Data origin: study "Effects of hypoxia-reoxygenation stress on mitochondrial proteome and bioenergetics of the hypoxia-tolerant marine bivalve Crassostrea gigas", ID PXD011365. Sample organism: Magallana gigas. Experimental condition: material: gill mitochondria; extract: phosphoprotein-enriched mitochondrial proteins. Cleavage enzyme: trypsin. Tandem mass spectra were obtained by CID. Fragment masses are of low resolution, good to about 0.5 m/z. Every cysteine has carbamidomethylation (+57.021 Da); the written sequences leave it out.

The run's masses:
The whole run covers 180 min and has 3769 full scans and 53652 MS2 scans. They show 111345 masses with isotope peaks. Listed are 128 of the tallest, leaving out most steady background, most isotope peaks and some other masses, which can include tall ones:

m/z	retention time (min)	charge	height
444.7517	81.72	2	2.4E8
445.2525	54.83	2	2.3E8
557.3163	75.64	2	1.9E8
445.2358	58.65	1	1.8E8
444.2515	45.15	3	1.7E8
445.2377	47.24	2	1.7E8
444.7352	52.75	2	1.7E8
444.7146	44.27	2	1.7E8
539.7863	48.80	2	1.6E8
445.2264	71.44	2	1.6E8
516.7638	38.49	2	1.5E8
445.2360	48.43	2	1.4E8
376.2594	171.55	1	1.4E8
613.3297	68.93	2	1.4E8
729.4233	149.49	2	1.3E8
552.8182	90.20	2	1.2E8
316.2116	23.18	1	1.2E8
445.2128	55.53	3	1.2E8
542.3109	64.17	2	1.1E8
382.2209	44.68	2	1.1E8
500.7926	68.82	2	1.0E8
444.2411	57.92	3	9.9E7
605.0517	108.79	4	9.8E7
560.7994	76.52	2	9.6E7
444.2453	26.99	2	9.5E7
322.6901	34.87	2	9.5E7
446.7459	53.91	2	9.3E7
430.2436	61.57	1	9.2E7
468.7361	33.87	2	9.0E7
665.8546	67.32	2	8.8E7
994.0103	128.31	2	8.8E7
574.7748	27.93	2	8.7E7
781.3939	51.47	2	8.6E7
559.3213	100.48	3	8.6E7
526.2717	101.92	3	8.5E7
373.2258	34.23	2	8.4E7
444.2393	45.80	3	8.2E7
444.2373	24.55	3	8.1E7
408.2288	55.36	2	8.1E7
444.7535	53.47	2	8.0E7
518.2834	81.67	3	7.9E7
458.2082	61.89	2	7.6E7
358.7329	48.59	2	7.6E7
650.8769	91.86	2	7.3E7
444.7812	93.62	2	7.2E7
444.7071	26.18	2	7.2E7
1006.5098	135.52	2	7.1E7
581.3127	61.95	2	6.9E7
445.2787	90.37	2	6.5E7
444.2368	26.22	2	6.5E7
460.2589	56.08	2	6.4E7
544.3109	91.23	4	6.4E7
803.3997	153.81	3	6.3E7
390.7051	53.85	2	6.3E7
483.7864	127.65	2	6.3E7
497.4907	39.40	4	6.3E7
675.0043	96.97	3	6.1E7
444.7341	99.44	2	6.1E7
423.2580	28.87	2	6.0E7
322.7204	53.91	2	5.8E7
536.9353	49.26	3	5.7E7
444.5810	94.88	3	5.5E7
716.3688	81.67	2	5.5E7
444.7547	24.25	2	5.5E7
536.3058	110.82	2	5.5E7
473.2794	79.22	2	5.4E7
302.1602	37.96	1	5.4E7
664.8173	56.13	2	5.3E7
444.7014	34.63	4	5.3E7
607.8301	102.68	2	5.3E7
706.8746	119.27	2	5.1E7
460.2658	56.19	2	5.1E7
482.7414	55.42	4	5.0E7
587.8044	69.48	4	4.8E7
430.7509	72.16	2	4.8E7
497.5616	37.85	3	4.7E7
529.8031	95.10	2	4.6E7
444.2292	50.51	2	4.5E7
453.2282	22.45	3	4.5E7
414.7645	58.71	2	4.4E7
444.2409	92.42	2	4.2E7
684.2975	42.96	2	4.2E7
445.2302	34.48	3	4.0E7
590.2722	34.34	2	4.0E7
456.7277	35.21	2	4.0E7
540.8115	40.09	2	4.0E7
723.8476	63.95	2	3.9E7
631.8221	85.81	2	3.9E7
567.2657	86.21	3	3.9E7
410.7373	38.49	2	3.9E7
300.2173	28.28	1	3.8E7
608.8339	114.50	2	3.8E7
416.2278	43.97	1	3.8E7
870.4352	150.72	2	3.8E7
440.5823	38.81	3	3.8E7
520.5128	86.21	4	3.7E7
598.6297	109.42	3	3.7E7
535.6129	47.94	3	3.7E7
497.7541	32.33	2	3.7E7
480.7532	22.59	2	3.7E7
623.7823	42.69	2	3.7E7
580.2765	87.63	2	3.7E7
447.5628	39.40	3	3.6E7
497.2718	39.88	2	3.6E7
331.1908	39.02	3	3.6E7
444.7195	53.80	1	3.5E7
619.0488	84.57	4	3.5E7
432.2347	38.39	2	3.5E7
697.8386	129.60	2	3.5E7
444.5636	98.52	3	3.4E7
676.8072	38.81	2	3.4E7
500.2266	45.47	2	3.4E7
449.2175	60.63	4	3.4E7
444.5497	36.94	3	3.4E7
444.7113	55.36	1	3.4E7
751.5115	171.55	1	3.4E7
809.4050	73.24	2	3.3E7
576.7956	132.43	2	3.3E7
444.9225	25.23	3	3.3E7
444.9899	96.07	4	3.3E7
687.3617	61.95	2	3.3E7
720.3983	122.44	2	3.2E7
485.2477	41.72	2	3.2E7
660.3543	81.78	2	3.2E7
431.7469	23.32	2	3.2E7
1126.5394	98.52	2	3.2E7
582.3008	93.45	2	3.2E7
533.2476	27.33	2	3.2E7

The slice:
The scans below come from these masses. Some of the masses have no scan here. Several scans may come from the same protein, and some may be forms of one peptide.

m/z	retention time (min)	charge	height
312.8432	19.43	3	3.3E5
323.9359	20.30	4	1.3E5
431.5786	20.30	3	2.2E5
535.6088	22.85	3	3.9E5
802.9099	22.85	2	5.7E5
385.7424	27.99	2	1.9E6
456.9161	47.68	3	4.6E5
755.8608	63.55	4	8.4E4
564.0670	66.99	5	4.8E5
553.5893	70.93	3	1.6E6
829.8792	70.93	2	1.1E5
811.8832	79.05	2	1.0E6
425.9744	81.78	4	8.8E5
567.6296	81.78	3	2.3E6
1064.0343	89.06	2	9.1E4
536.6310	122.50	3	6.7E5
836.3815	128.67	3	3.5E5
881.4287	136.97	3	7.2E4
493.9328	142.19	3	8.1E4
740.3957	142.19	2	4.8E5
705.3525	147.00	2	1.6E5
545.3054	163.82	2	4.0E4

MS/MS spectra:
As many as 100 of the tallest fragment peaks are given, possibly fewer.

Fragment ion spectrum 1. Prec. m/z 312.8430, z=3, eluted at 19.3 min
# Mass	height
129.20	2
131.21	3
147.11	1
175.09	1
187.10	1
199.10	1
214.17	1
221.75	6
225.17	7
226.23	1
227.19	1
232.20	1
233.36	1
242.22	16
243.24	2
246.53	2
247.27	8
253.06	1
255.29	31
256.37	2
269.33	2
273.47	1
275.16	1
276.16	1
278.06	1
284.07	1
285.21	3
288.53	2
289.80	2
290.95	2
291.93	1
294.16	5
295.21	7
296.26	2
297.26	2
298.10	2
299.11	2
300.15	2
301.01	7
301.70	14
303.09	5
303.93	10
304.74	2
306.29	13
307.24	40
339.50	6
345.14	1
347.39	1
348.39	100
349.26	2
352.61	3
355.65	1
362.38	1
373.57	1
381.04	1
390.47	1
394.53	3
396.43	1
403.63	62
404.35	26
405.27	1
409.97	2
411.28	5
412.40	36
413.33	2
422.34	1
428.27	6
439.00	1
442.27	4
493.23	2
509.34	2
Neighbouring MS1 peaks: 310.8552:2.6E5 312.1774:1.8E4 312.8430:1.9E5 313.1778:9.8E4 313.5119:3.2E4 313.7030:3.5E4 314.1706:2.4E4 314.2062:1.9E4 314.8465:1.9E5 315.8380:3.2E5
ID: LQADSFKK
Conf.: fairly confident, 95%
Protein: 28S ribosomal protein S22, mitochondrial (A0A8W8MUT8, Magallana gigas)
Peak assignments:
- y6++, 348.39
- parent-H2O+++, 307.24
- y7++, 412.40
- y4++, 255.29
- y3-H2O, 404.35
- b2, 242.22
- y5-H2O++, 303.93
- b2-NH3, 225.17
- b3-H2O, 295.21
- b4, 428.27
- a3, 285.21
- y4, 509.34
- y3-H2O M+1, 405.27

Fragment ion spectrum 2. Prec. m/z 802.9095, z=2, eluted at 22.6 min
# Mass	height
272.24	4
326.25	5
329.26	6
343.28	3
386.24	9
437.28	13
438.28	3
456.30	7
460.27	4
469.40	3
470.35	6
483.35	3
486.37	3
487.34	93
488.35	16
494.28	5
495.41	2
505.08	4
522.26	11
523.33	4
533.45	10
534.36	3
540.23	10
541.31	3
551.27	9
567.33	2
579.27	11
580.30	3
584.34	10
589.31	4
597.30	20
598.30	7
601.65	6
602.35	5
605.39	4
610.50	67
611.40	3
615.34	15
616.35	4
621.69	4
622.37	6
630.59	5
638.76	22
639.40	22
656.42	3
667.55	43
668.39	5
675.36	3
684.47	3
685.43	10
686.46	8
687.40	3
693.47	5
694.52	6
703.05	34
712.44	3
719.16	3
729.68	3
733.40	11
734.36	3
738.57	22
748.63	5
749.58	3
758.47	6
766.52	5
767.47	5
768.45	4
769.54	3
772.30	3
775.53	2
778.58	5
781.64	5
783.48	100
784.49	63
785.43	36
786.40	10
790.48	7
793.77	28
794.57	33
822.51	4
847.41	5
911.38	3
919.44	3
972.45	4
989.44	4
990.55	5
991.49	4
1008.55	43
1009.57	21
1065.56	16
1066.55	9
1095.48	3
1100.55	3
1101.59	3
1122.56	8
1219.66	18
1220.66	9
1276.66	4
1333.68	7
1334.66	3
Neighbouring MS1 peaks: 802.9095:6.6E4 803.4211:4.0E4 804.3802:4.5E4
ID: [Acetyl]-SAAGGPGGPQPAQPSKR
Conf.: confident, 99%
Protein: V-SNARE coiled-coil homology domain-containing protein (A0A8W8K4R1, Magallana gigas)
Peak assignments:
- y7, 783.48
- y4, 487.34
- y12++, 610.50
- y7 M+1, 784.49
- y14++, 667.55
- y9, 1008.55
- y15++, 703.05
- parent-H2O++, 793.77
- y13++, 638.76
- y16++, 738.57
- y9 M+1, 1009.57
- b8, 597.30
- y12, 1219.66
- y10, 1065.56
- y4 M+1, 488.35
- y5, 615.34
- b7-H2O, 522.26
- b8-H2O, 579.27
- b7, 540.23
- y10++, 533.45
- y10 M+1, 1066.55
- y12 M+1, 1220.66
- b5, 386.24
- y11, 1122.56
- y14, 1333.68
- y8++, 456.30
- b4, 329.26
- y4-NH3, 470.35
- y7-NH3, 766.52
- y5 M+1, 616.35
- b10, 822.51
- b7-H2O M+1, 523.33
- b3, 272.24
- y13, 1276.66
- b12-H2O, 972.45
- b13-H2O, 1100.55
- b7 M+1, 541.31
- y14 M+1, 1334.66
- b11, 919.44
- b8-H2O M+1, 580.30
- b6, 483.35

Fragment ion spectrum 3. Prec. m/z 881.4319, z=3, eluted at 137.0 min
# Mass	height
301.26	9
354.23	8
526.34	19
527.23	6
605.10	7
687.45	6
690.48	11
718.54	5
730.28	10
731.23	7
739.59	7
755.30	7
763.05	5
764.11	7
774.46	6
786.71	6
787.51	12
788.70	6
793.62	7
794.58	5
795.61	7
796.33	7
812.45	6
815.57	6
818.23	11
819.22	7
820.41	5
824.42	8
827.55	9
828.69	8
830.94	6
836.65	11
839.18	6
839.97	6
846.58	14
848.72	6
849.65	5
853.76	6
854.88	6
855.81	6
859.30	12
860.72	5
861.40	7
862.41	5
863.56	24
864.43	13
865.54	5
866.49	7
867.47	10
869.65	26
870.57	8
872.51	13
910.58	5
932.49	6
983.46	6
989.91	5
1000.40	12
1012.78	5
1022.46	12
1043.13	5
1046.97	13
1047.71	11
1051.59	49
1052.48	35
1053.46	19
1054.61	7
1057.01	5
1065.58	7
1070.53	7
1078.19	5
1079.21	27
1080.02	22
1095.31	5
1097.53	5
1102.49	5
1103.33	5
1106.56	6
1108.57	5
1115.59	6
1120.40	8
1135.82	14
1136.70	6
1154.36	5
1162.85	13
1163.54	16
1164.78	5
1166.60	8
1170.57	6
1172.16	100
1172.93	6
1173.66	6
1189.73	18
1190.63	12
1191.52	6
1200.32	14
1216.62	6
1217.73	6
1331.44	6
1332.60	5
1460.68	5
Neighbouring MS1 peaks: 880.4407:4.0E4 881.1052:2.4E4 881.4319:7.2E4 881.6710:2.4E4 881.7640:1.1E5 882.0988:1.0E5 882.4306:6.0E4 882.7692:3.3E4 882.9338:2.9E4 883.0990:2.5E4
ID: ENQINEEEEFSKIPTGLMELYK selected as M+1
Conf.: confident, 99%
Protein: protein-tyrosine-phosphatase (A0A8W8N3Q6, Magallana gigas)
Peak assignments:
- y9, 1051.59
- y9 M+1, 1052.48
- y18++, 1079.21
- y9++, 526.34
- y19++, 1135.82
- y17++, 1022.46
- y12++, 690.48
- b12-H2O++, 730.28
- b3-H2O, 354.23
- b20++, 1166.60
- y13++, 764.11
- y6, 796.33
- b9, 1115.59
- b9-H2O, 1097.53

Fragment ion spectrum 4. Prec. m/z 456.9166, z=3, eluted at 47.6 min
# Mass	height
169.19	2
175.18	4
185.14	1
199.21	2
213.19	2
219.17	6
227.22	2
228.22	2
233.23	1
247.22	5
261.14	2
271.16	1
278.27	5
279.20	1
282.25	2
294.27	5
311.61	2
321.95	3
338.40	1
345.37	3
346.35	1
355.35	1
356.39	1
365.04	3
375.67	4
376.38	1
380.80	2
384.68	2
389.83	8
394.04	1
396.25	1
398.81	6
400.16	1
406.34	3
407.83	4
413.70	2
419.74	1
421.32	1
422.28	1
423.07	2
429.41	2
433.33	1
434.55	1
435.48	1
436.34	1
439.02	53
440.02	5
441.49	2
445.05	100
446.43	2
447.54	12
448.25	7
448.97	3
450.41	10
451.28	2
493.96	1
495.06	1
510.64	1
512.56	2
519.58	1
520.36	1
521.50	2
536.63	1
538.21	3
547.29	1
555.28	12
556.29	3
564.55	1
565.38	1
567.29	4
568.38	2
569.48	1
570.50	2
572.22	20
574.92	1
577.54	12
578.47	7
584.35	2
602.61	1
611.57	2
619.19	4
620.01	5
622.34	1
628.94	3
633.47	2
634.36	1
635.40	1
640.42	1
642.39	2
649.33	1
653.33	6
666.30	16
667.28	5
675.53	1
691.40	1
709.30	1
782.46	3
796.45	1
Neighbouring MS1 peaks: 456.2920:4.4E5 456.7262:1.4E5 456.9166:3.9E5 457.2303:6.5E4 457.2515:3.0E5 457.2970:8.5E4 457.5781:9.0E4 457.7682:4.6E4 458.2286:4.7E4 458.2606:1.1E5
ID: EKPDLGSSPLPTK
Conf.: confident, 99%
Protein: Uncharacterized protein (A0A8W8NBI4, Magallana gigas)
Peak assignments:
- y5, 555.28
- y9++, 450.41
- y3, 345.37

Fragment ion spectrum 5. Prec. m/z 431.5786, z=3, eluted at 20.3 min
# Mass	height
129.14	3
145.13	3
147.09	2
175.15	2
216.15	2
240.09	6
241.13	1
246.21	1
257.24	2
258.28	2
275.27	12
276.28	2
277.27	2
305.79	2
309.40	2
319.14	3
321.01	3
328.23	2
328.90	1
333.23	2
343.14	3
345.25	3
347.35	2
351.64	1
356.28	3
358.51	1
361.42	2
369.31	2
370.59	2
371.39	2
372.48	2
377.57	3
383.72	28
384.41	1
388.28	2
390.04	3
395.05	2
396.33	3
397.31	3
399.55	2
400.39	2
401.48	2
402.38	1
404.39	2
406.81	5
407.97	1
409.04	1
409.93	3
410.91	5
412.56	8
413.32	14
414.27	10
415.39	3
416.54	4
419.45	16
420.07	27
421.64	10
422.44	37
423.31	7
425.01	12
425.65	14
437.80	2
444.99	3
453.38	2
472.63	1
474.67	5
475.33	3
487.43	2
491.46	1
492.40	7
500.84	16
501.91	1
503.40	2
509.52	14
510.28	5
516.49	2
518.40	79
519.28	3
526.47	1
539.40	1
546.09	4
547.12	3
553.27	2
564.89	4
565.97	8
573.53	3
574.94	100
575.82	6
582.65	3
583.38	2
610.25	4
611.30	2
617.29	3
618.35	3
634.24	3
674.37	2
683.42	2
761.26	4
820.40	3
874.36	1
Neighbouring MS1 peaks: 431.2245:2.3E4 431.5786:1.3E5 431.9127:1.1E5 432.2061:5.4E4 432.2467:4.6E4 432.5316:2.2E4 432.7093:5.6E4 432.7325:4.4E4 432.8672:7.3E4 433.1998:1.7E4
ID: GSLSKPLGYDKK
Conf.: confident, 99%
Protein: 28S ribosomal protein S22, mitochondrial (A0A8W8MUT8, Magallana gigas)
Peak assignments:
- y10++, 574.94
- y9++, 518.40
- y10+++, 383.72
- b10-H2O++, 500.84
- parent-H2O+++, 425.65
- y9-H2O++ or b10++, 509.52
- y2, 275.27
- y11+++, 412.56
- b3-H2O, 240.09
- y7++, 410.91
- y5, 610.25
- b2, 145.13
- b4, 345.25
- y7, 820.40
- y5 M+1, 611.30

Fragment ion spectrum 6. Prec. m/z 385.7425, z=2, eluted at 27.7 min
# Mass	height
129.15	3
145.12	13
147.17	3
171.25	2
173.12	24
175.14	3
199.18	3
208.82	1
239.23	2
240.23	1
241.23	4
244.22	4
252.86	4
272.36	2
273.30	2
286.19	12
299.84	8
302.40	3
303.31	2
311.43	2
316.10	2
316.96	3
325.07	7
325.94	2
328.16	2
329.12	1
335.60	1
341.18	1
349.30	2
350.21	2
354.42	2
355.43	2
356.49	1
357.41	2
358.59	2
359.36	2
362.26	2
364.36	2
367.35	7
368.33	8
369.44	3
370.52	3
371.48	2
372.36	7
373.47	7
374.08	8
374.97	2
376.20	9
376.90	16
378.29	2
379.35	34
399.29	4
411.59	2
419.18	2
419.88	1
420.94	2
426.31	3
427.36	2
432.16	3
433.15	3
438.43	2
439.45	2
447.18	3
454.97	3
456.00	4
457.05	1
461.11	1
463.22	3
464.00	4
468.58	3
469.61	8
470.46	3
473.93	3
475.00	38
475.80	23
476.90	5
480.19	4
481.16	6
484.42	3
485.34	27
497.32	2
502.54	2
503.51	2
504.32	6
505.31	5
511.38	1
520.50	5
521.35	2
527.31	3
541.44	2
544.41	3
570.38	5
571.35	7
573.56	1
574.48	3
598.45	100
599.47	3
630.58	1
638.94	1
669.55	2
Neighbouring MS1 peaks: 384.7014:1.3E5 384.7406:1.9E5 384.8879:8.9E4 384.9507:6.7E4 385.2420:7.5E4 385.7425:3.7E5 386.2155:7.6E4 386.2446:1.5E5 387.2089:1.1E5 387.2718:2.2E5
ID: TALLQPK
Conf.: confident, 99%
Protein: 28S ribosomal protein S22, mitochondrial (A0A8W8MUT8, Magallana gigas)
Peak assignments:
- y5, 598.45
- y4, 485.34
- b2, 173.12
- parent-H2O++, 376.90
- a2, 145.12
- b3, 286.19
- y2, 244.22
- b4, 399.29
- y5 M+1, 599.47
- b5, 527.31
- y1, 147.17
- y1-H2O, 129.15
- y6, 669.55

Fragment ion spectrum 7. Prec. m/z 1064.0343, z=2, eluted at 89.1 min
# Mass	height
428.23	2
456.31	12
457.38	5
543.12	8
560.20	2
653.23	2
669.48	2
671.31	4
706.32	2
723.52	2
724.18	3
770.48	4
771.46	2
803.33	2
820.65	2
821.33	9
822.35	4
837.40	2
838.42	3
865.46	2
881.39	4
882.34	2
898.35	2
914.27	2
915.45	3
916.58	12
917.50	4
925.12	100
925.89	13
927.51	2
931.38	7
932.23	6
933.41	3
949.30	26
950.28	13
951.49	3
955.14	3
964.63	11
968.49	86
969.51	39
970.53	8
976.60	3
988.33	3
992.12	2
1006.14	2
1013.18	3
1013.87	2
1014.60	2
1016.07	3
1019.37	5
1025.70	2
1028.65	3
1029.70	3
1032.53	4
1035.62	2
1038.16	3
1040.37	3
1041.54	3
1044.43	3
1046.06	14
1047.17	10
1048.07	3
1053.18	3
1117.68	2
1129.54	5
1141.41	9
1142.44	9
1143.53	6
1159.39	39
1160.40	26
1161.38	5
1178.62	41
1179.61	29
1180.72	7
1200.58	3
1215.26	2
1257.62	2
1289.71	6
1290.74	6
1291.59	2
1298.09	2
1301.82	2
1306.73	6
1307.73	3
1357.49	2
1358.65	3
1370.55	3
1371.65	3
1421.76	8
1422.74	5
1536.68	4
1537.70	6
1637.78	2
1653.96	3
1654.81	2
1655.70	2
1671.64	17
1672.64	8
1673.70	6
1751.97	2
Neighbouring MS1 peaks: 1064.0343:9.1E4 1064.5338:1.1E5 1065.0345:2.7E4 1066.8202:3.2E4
ID: YDPNTDDQPIPTTNVPIVK
Conf.: confident, 99%
Protein: FERM domain-containing protein (A0A8W8MXX5, Magallana gigas)
Peak assignments:
- y17++, 925.12
- y9, 968.49
- y11, 1178.62
- b10, 1159.39
- y9 M+1, 969.51
- y11 M+1, 1179.61
- b8, 949.30
- b10 M+1, 1160.40
- b15, 1671.64
- b8 M+1, 950.28
- y4, 456.31
- b10-NH3, 1142.44
- b10-H2O, 1141.41
- b7, 821.33
- b15 M+1, 1672.64
- y13, 1421.76
- b10-NH3 M+1, 1143.53
- y12, 1306.73
- y12-NH3, 1289.71
- y13 M+1, 1422.74
- y4 M+1, 457.38
- y7, 770.48
- b7 M+1, 822.35
- y14, 1536.68
- y12 M+1, 1307.73
- y7 M+1, 771.46
- y6, 669.48
- b6, 706.32
- y15, 1637.78
- b12, 1357.49

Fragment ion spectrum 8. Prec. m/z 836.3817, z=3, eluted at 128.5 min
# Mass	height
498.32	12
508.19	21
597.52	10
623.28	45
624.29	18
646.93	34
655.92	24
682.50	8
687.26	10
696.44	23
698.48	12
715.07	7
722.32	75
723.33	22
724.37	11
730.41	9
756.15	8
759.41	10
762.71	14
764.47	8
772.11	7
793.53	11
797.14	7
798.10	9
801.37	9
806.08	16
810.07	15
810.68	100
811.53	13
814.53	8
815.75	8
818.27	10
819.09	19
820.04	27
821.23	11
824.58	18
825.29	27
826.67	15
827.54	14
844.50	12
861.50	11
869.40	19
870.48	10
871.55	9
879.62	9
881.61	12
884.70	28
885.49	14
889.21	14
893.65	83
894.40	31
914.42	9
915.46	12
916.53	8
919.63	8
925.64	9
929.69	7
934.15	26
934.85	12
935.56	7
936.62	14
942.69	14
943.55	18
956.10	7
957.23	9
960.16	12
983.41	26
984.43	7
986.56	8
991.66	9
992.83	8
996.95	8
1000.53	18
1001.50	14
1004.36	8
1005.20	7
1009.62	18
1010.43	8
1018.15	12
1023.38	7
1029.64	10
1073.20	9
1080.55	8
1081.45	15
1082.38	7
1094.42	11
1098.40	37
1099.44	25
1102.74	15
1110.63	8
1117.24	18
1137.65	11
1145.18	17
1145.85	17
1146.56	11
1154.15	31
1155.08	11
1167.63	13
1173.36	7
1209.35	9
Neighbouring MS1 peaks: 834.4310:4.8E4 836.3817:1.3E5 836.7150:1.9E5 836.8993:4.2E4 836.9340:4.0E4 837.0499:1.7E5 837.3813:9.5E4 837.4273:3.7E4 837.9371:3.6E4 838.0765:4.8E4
ID: TVEAVDQHDVDTVDNFVDGFER
Conf.: confident, 99%
Protein: Uncharacterized protein (CGI_10007887, K1Q312, Magallana gigas)
Peak assignments:
- b16++, 893.65
- y6, 722.32
- y5, 623.28
- y9, 1098.40
- b12-H2O++, 646.93
- y20++, 1154.15
- b15++, 820.04
- y8, 983.41
- y9 M+1, 1099.44
- b12++, 655.92
- y6 M+1, 723.33
- y4, 508.19
- y7, 869.40
- y5 M+1, 624.29
- b18++, 1000.53
- b20++, 1102.74
- b9++, 498.32
- b10, 1094.42
- y7 M+1, 870.48
- y17++, 1004.36
- y14++, 814.53
- y8 M+1, 984.43

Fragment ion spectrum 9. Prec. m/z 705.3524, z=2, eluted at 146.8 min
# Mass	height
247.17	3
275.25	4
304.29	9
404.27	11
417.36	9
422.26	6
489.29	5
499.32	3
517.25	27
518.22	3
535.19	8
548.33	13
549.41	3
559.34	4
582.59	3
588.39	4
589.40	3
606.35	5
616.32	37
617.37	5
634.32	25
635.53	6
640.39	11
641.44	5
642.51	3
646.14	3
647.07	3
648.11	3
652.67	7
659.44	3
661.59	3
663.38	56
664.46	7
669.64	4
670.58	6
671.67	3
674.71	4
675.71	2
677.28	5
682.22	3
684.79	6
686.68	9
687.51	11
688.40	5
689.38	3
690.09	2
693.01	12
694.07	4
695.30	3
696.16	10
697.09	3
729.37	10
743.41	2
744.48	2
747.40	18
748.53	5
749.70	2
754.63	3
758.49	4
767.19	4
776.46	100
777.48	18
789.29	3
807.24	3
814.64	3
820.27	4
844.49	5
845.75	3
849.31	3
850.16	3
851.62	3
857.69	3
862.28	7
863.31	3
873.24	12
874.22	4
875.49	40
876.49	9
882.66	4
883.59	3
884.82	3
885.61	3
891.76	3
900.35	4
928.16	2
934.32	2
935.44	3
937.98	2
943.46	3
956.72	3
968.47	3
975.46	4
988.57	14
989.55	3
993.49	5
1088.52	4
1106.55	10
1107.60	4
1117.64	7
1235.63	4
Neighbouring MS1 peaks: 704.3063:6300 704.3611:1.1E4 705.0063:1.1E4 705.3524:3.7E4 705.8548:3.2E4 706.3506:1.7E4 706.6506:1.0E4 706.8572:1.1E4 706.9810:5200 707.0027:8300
ID: EYELVLDMLER
Conf.: confident, 99%
Protein: 28S ribosomal protein S22, mitochondrial (A0A8W8MUT8, Magallana gigas)
Peak assignments:
- y6, 776.46
- y5, 663.38
- y7, 875.49
- b5-H2O, 616.32
- b4-H2O, 517.25
- b5, 634.32
- b6, 747.40
- y6 M+1, 777.48
- y8, 988.57
- y4, 548.33
- b3-H2O, 404.27
- b9, 1106.55
- parent-H2O++, 696.16
- b6-H2O, 729.37
- y7 M+1, 876.49
- y3, 417.36
- y2, 304.29
- b4, 535.19
- y5 M+1, 664.46
- y9, 1117.64
- b3, 422.26
- b7-H2O, 844.49
- b6 M+1, 748.53
- b8, 993.49
- b5-H2O M+1, 617.37
- a5, 606.35
- b9 M+1, 1107.60
- b8-H2O, 975.46
- b9-H2O, 1088.52
- y6-H2O, 758.49
- b10, 1235.63
- y8 M+1, 989.55
- b4-H2O M+1, 518.22
- y4 M+1, 549.41

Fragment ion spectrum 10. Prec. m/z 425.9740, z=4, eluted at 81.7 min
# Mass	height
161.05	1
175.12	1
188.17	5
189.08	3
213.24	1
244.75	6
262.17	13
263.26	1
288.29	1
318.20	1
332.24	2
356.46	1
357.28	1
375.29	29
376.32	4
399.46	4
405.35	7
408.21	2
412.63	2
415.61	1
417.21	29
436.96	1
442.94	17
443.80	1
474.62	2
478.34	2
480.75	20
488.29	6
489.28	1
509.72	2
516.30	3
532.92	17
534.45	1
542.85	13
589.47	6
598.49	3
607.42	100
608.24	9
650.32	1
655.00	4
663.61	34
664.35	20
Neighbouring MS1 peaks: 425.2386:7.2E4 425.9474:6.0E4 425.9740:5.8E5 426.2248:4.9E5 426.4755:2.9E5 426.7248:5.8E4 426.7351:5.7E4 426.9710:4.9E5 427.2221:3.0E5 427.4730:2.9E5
ID: LHFLHGYSEELLSR
Conf.: confident, 99%
Protein: Uncharacterized protein (A0A8W8IAR9, Magallana gigas)
Peak assignments:
- b10++, 607.42
- b11++, 663.61
- y3, 375.29
- y7++, 417.21
- b12+++, 480.75
- b11+++, 442.94
- b9++, 542.85
- y2, 262.17
- y4, 488.29
- y4++, 244.75
- y3++, 188.17
- b11-H2O++, 655.00
- y3 M+1, 376.32
- y4 M+1, 489.28

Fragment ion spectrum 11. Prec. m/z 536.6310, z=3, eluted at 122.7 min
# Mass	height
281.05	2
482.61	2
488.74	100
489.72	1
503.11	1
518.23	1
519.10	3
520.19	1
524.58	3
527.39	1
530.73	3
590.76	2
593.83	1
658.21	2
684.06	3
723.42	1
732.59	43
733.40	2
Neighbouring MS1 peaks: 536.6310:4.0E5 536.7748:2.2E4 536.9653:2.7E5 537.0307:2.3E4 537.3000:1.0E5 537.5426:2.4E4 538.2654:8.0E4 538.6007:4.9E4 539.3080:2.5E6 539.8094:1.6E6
ID: GSPSVIFEDIFIRK
Conf.: tentative, 60%
Protein: Uncharacterized protein (A0A8W8IAR9, Magallana gigas), if the peptide is right
Peak assignments:
- y12+++, 488.74
- y12++, 732.59
- parent-H2O+++, 530.73
- y11++, 684.06

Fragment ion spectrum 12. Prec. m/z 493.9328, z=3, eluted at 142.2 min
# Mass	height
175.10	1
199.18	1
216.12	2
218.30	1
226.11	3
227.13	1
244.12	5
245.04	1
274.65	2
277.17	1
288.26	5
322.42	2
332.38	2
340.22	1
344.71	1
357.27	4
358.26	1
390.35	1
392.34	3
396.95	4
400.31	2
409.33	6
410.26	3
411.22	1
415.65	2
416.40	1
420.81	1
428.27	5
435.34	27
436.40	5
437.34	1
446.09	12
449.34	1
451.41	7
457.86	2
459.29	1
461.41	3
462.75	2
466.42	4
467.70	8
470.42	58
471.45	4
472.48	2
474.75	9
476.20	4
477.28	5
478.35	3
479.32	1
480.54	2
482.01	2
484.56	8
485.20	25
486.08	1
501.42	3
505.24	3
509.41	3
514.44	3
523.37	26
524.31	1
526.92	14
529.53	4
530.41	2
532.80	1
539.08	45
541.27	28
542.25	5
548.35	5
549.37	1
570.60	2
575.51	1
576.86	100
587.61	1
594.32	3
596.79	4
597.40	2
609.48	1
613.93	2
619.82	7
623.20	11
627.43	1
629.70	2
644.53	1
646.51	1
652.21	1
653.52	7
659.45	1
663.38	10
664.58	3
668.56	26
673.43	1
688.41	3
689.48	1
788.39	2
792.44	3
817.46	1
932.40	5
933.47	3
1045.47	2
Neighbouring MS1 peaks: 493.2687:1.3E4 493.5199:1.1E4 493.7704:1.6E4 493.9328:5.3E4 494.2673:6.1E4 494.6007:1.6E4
ID: GSPSVIFEDIFIR
Conf.: confident, 99%
Protein: Uncharacterized protein (A0A8W8IAR9, Magallana gigas)
Peak assignments:
- y7++, 470.42
- b6, 541.27
- y3, 435.34
- y11++, 668.56
- b10++, 523.37
- y8++, 526.92
- y5, 663.38
- y10++, 619.82
- b8++, 409.33
- b9, 932.40
- y2, 288.26
- b5, 428.27
- b6 M+1, 542.25
- y4, 548.35
- y3 M+1, 436.40
- b11++, 596.79
- b7, 688.41
- y5 M+1, 664.58
- y6, 792.44
- b9 M+1, 933.47
- b10, 1045.47
- b7 M+1, 689.48
- y4 M+1, 549.37

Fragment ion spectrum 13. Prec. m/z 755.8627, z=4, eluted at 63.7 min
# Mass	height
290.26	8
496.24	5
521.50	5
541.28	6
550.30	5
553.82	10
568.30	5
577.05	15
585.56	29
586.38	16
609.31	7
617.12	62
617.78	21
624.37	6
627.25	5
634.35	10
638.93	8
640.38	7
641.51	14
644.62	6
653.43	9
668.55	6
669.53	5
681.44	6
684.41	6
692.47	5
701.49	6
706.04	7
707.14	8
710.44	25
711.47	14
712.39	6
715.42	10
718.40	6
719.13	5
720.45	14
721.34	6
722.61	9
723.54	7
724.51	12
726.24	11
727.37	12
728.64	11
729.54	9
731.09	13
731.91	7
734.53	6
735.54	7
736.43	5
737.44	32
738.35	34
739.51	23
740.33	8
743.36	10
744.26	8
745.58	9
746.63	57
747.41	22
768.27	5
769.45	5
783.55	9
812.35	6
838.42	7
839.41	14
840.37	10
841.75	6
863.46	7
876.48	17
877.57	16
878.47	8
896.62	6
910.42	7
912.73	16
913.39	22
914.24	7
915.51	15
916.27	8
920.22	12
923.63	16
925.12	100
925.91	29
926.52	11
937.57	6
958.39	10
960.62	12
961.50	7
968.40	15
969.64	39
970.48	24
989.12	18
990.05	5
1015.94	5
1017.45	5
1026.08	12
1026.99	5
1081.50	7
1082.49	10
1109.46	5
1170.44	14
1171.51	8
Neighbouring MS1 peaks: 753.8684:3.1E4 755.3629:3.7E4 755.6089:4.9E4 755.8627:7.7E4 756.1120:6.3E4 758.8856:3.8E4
ID: M[Oxidation]LGNHDKTEGAPGEGGDAALLEEGGALHGAK selected as M+2
Conf.: confident, 99%
Protein: FERM domain-containing protein (A0A8W8MXX5, Magallana gigas)
Peak assignments:
- y20++, 925.12
- y20+++, 617.12
- b20++, 969.64
- y8, 710.44
- b8, 913.39
- y22++, 989.12
- y19++, 876.48
- b19++, 912.73
- y10, 968.40
- y9, 839.41
- b11, 1170.44
- y8 M+1, 711.47
- b14++ or b22+++, 727.37
- b21++, 1026.08
- y21++ or b20-H2O++, 960.62
- y15++, 726.24
- b12++, 634.35
- y7, 653.43
- y17++, 783.55
- b11 M+1, 1171.51
- b8 M+1, 914.24
- b7, 812.35

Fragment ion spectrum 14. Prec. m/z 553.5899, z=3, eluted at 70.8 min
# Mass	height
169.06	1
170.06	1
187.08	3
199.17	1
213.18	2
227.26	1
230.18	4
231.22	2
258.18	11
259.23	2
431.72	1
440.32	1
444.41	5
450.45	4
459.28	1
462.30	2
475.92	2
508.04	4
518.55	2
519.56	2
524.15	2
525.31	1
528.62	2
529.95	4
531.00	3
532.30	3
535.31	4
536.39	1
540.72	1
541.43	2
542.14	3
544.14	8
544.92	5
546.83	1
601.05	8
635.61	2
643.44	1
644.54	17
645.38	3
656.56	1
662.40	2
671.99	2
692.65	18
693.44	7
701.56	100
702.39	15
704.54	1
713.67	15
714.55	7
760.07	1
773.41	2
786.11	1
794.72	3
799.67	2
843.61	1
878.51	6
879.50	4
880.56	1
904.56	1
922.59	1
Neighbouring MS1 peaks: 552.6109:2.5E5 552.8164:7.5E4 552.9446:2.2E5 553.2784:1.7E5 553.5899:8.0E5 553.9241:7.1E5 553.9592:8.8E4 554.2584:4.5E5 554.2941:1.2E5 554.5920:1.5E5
ID: AWNSWDTTNLHGEK
Conf.: confident, 99%
Protein: Uncharacterized protein (A0A8W8IAR9, Magallana gigas)
Peak assignments:
- y12++, 701.56
- b12++ or y12-H2O++, 692.65
- y11++, 644.54
- b2 or y2-H2O, 258.18
- y10++, 601.05
- y8++, 450.45
- y9++, 508.04

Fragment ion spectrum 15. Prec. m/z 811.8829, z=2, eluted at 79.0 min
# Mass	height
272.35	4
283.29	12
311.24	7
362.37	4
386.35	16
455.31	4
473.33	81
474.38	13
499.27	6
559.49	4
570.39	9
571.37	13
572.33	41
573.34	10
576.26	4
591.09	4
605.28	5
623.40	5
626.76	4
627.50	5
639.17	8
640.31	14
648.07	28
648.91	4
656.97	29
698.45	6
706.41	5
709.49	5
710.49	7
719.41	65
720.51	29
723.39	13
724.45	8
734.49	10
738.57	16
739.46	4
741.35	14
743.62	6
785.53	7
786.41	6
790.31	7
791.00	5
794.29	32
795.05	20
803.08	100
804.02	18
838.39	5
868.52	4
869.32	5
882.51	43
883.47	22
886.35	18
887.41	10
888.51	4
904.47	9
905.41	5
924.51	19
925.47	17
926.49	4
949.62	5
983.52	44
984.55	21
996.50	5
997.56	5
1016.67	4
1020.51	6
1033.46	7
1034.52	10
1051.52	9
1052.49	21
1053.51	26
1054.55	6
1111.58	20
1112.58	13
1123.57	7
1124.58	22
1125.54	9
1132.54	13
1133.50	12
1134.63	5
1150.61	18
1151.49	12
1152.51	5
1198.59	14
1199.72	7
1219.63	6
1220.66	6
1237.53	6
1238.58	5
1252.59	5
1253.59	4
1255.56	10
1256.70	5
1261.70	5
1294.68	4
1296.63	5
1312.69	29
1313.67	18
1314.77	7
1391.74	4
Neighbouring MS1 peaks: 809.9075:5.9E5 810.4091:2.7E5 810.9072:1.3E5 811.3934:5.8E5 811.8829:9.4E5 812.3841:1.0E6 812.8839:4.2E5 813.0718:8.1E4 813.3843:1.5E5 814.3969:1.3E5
ID: ADALQAGASQ[Deamidated]FEASAGK
Conf.: tentative, 60%
Protein: V-SNARE coiled-coil homology domain-containing protein (A0A8W8K4R1, Magallana gigas), if the peptide is right
Peak assignments:
- parent-H2O++, 803.08
- y11, 1053.51
- y12, 1124.58
- b6, 570.39
- y12 M+1, 1125.54
- b9, 785.53
- y11 M+1, 1054.55
- b8, 698.45
- b5, 499.27
- b13, 1261.70
- y8, 838.39
- y10, 996.50
- y13, 1252.59
- y7, 709.49
- y4, 362.37
- y13 M+1, 1253.59

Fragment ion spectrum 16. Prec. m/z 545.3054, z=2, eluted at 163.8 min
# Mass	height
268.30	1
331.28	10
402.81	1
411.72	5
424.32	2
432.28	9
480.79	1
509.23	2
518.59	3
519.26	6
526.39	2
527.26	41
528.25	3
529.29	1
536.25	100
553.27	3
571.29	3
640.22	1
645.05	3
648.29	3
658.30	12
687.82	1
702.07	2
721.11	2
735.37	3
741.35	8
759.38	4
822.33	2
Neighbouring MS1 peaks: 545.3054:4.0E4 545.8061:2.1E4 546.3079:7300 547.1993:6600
ID: no confident match

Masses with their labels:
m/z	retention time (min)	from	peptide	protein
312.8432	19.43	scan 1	LQADSFKK	28S ribosomal protein S22, mitochondrial (A0A8W8MUT8)
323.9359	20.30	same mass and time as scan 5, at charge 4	GSLSKPLGYDKK	28S ribosomal protein S22, mitochondrial (A0A8W8MUT8)
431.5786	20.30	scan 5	GSLSKPLGYDKK	28S ribosomal protein S22, mitochondrial (A0A8W8MUT8)
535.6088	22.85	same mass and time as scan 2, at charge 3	[Acetyl]-SAAGGPGGPQPAQPSKR	V-SNARE coiled-coil homology domain-containing protein (A0A8W8K4R1)
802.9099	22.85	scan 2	[Acetyl]-SAAGGPGGPQPAQPSKR	V-SNARE coiled-coil homology domain-containing protein (A0A8W8K4R1)
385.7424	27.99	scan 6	TALLQPK	28S ribosomal protein S22, mitochondrial (A0A8W8MUT8)
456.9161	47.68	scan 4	EKPDLGSSPLPTK	Uncharacterized protein (A0A8W8NBI4)
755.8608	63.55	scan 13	M[Oxidation]LGNHDKTEGAPGEGGDAALLEEGGALHGAK selected as M+2	FERM domain-containing protein (A0A8W8MXX5)
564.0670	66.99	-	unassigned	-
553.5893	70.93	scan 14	AWNSWDTTNLHGEK	Uncharacterized protein (A0A8W8IAR9)
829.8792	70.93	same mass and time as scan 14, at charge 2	AWNSWDTTNLHGEK	Uncharacterized protein (A0A8W8IAR9)
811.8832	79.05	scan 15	ADALQAGASQ[Deamidated]FEASAGK (uncertain)	V-SNARE coiled-coil homology domain-containing protein (A0A8W8K4R1), if the peptide is right
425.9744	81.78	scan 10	LHFLHGYSEELLSR	Uncharacterized protein (A0A8W8IAR9)
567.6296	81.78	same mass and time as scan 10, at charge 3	LHFLHGYSEELLSR	Uncharacterized protein (A0A8W8IAR9)
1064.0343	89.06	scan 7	YDPNTDDQPIPTTNVPIVK	FERM domain-containing protein (A0A8W8MXX5)
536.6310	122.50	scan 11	GSPSVIFEDIFIRK (uncertain)	Uncharacterized protein (A0A8W8IAR9), if the peptide is right
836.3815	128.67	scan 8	TVEAVDQHDVDTVDNFVDGFER	Uncharacterized protein (K1Q312)
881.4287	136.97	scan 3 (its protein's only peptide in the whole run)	ENQINEEEEFSKIPTGLMELYK selected as M+1	protein-tyrosine-phosphatase (A0A8W8N3Q6) (rests on one peptide)
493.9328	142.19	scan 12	GSPSVIFEDIFIR	Uncharacterized protein (A0A8W8IAR9)
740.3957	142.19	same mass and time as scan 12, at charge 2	GSPSVIFEDIFIR	Uncharacterized protein (A0A8W8IAR9)
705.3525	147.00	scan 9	EYELVLDMLER	28S ribosomal protein S22, mitochondrial (A0A8W8MUT8)
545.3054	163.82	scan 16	unassigned	-

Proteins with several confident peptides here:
- Scans 1, 5, 6 and 9: 4 peptides of 28S ribosomal protein S22, mitochondrial (A0A8W8MUT8, Magallana gigas). These scans cover residues 70-76, 95-102, 267-277 and 301-312 of its 370 residues.
- Scans 7 and 13: 2 peptides of FERM domain-containing protein (A0A8W8MXX5, Magallana gigas). These scans cover residues 434-464 and 719-737 of its 846 residues.
- Scans 10, 12 and 14: 3 peptides of Uncharacterized protein (A0A8W8IAR9, Magallana gigas). These scans cover residues 61-87 and 136-149 of its 173 residues. Scan 11 may belong here too.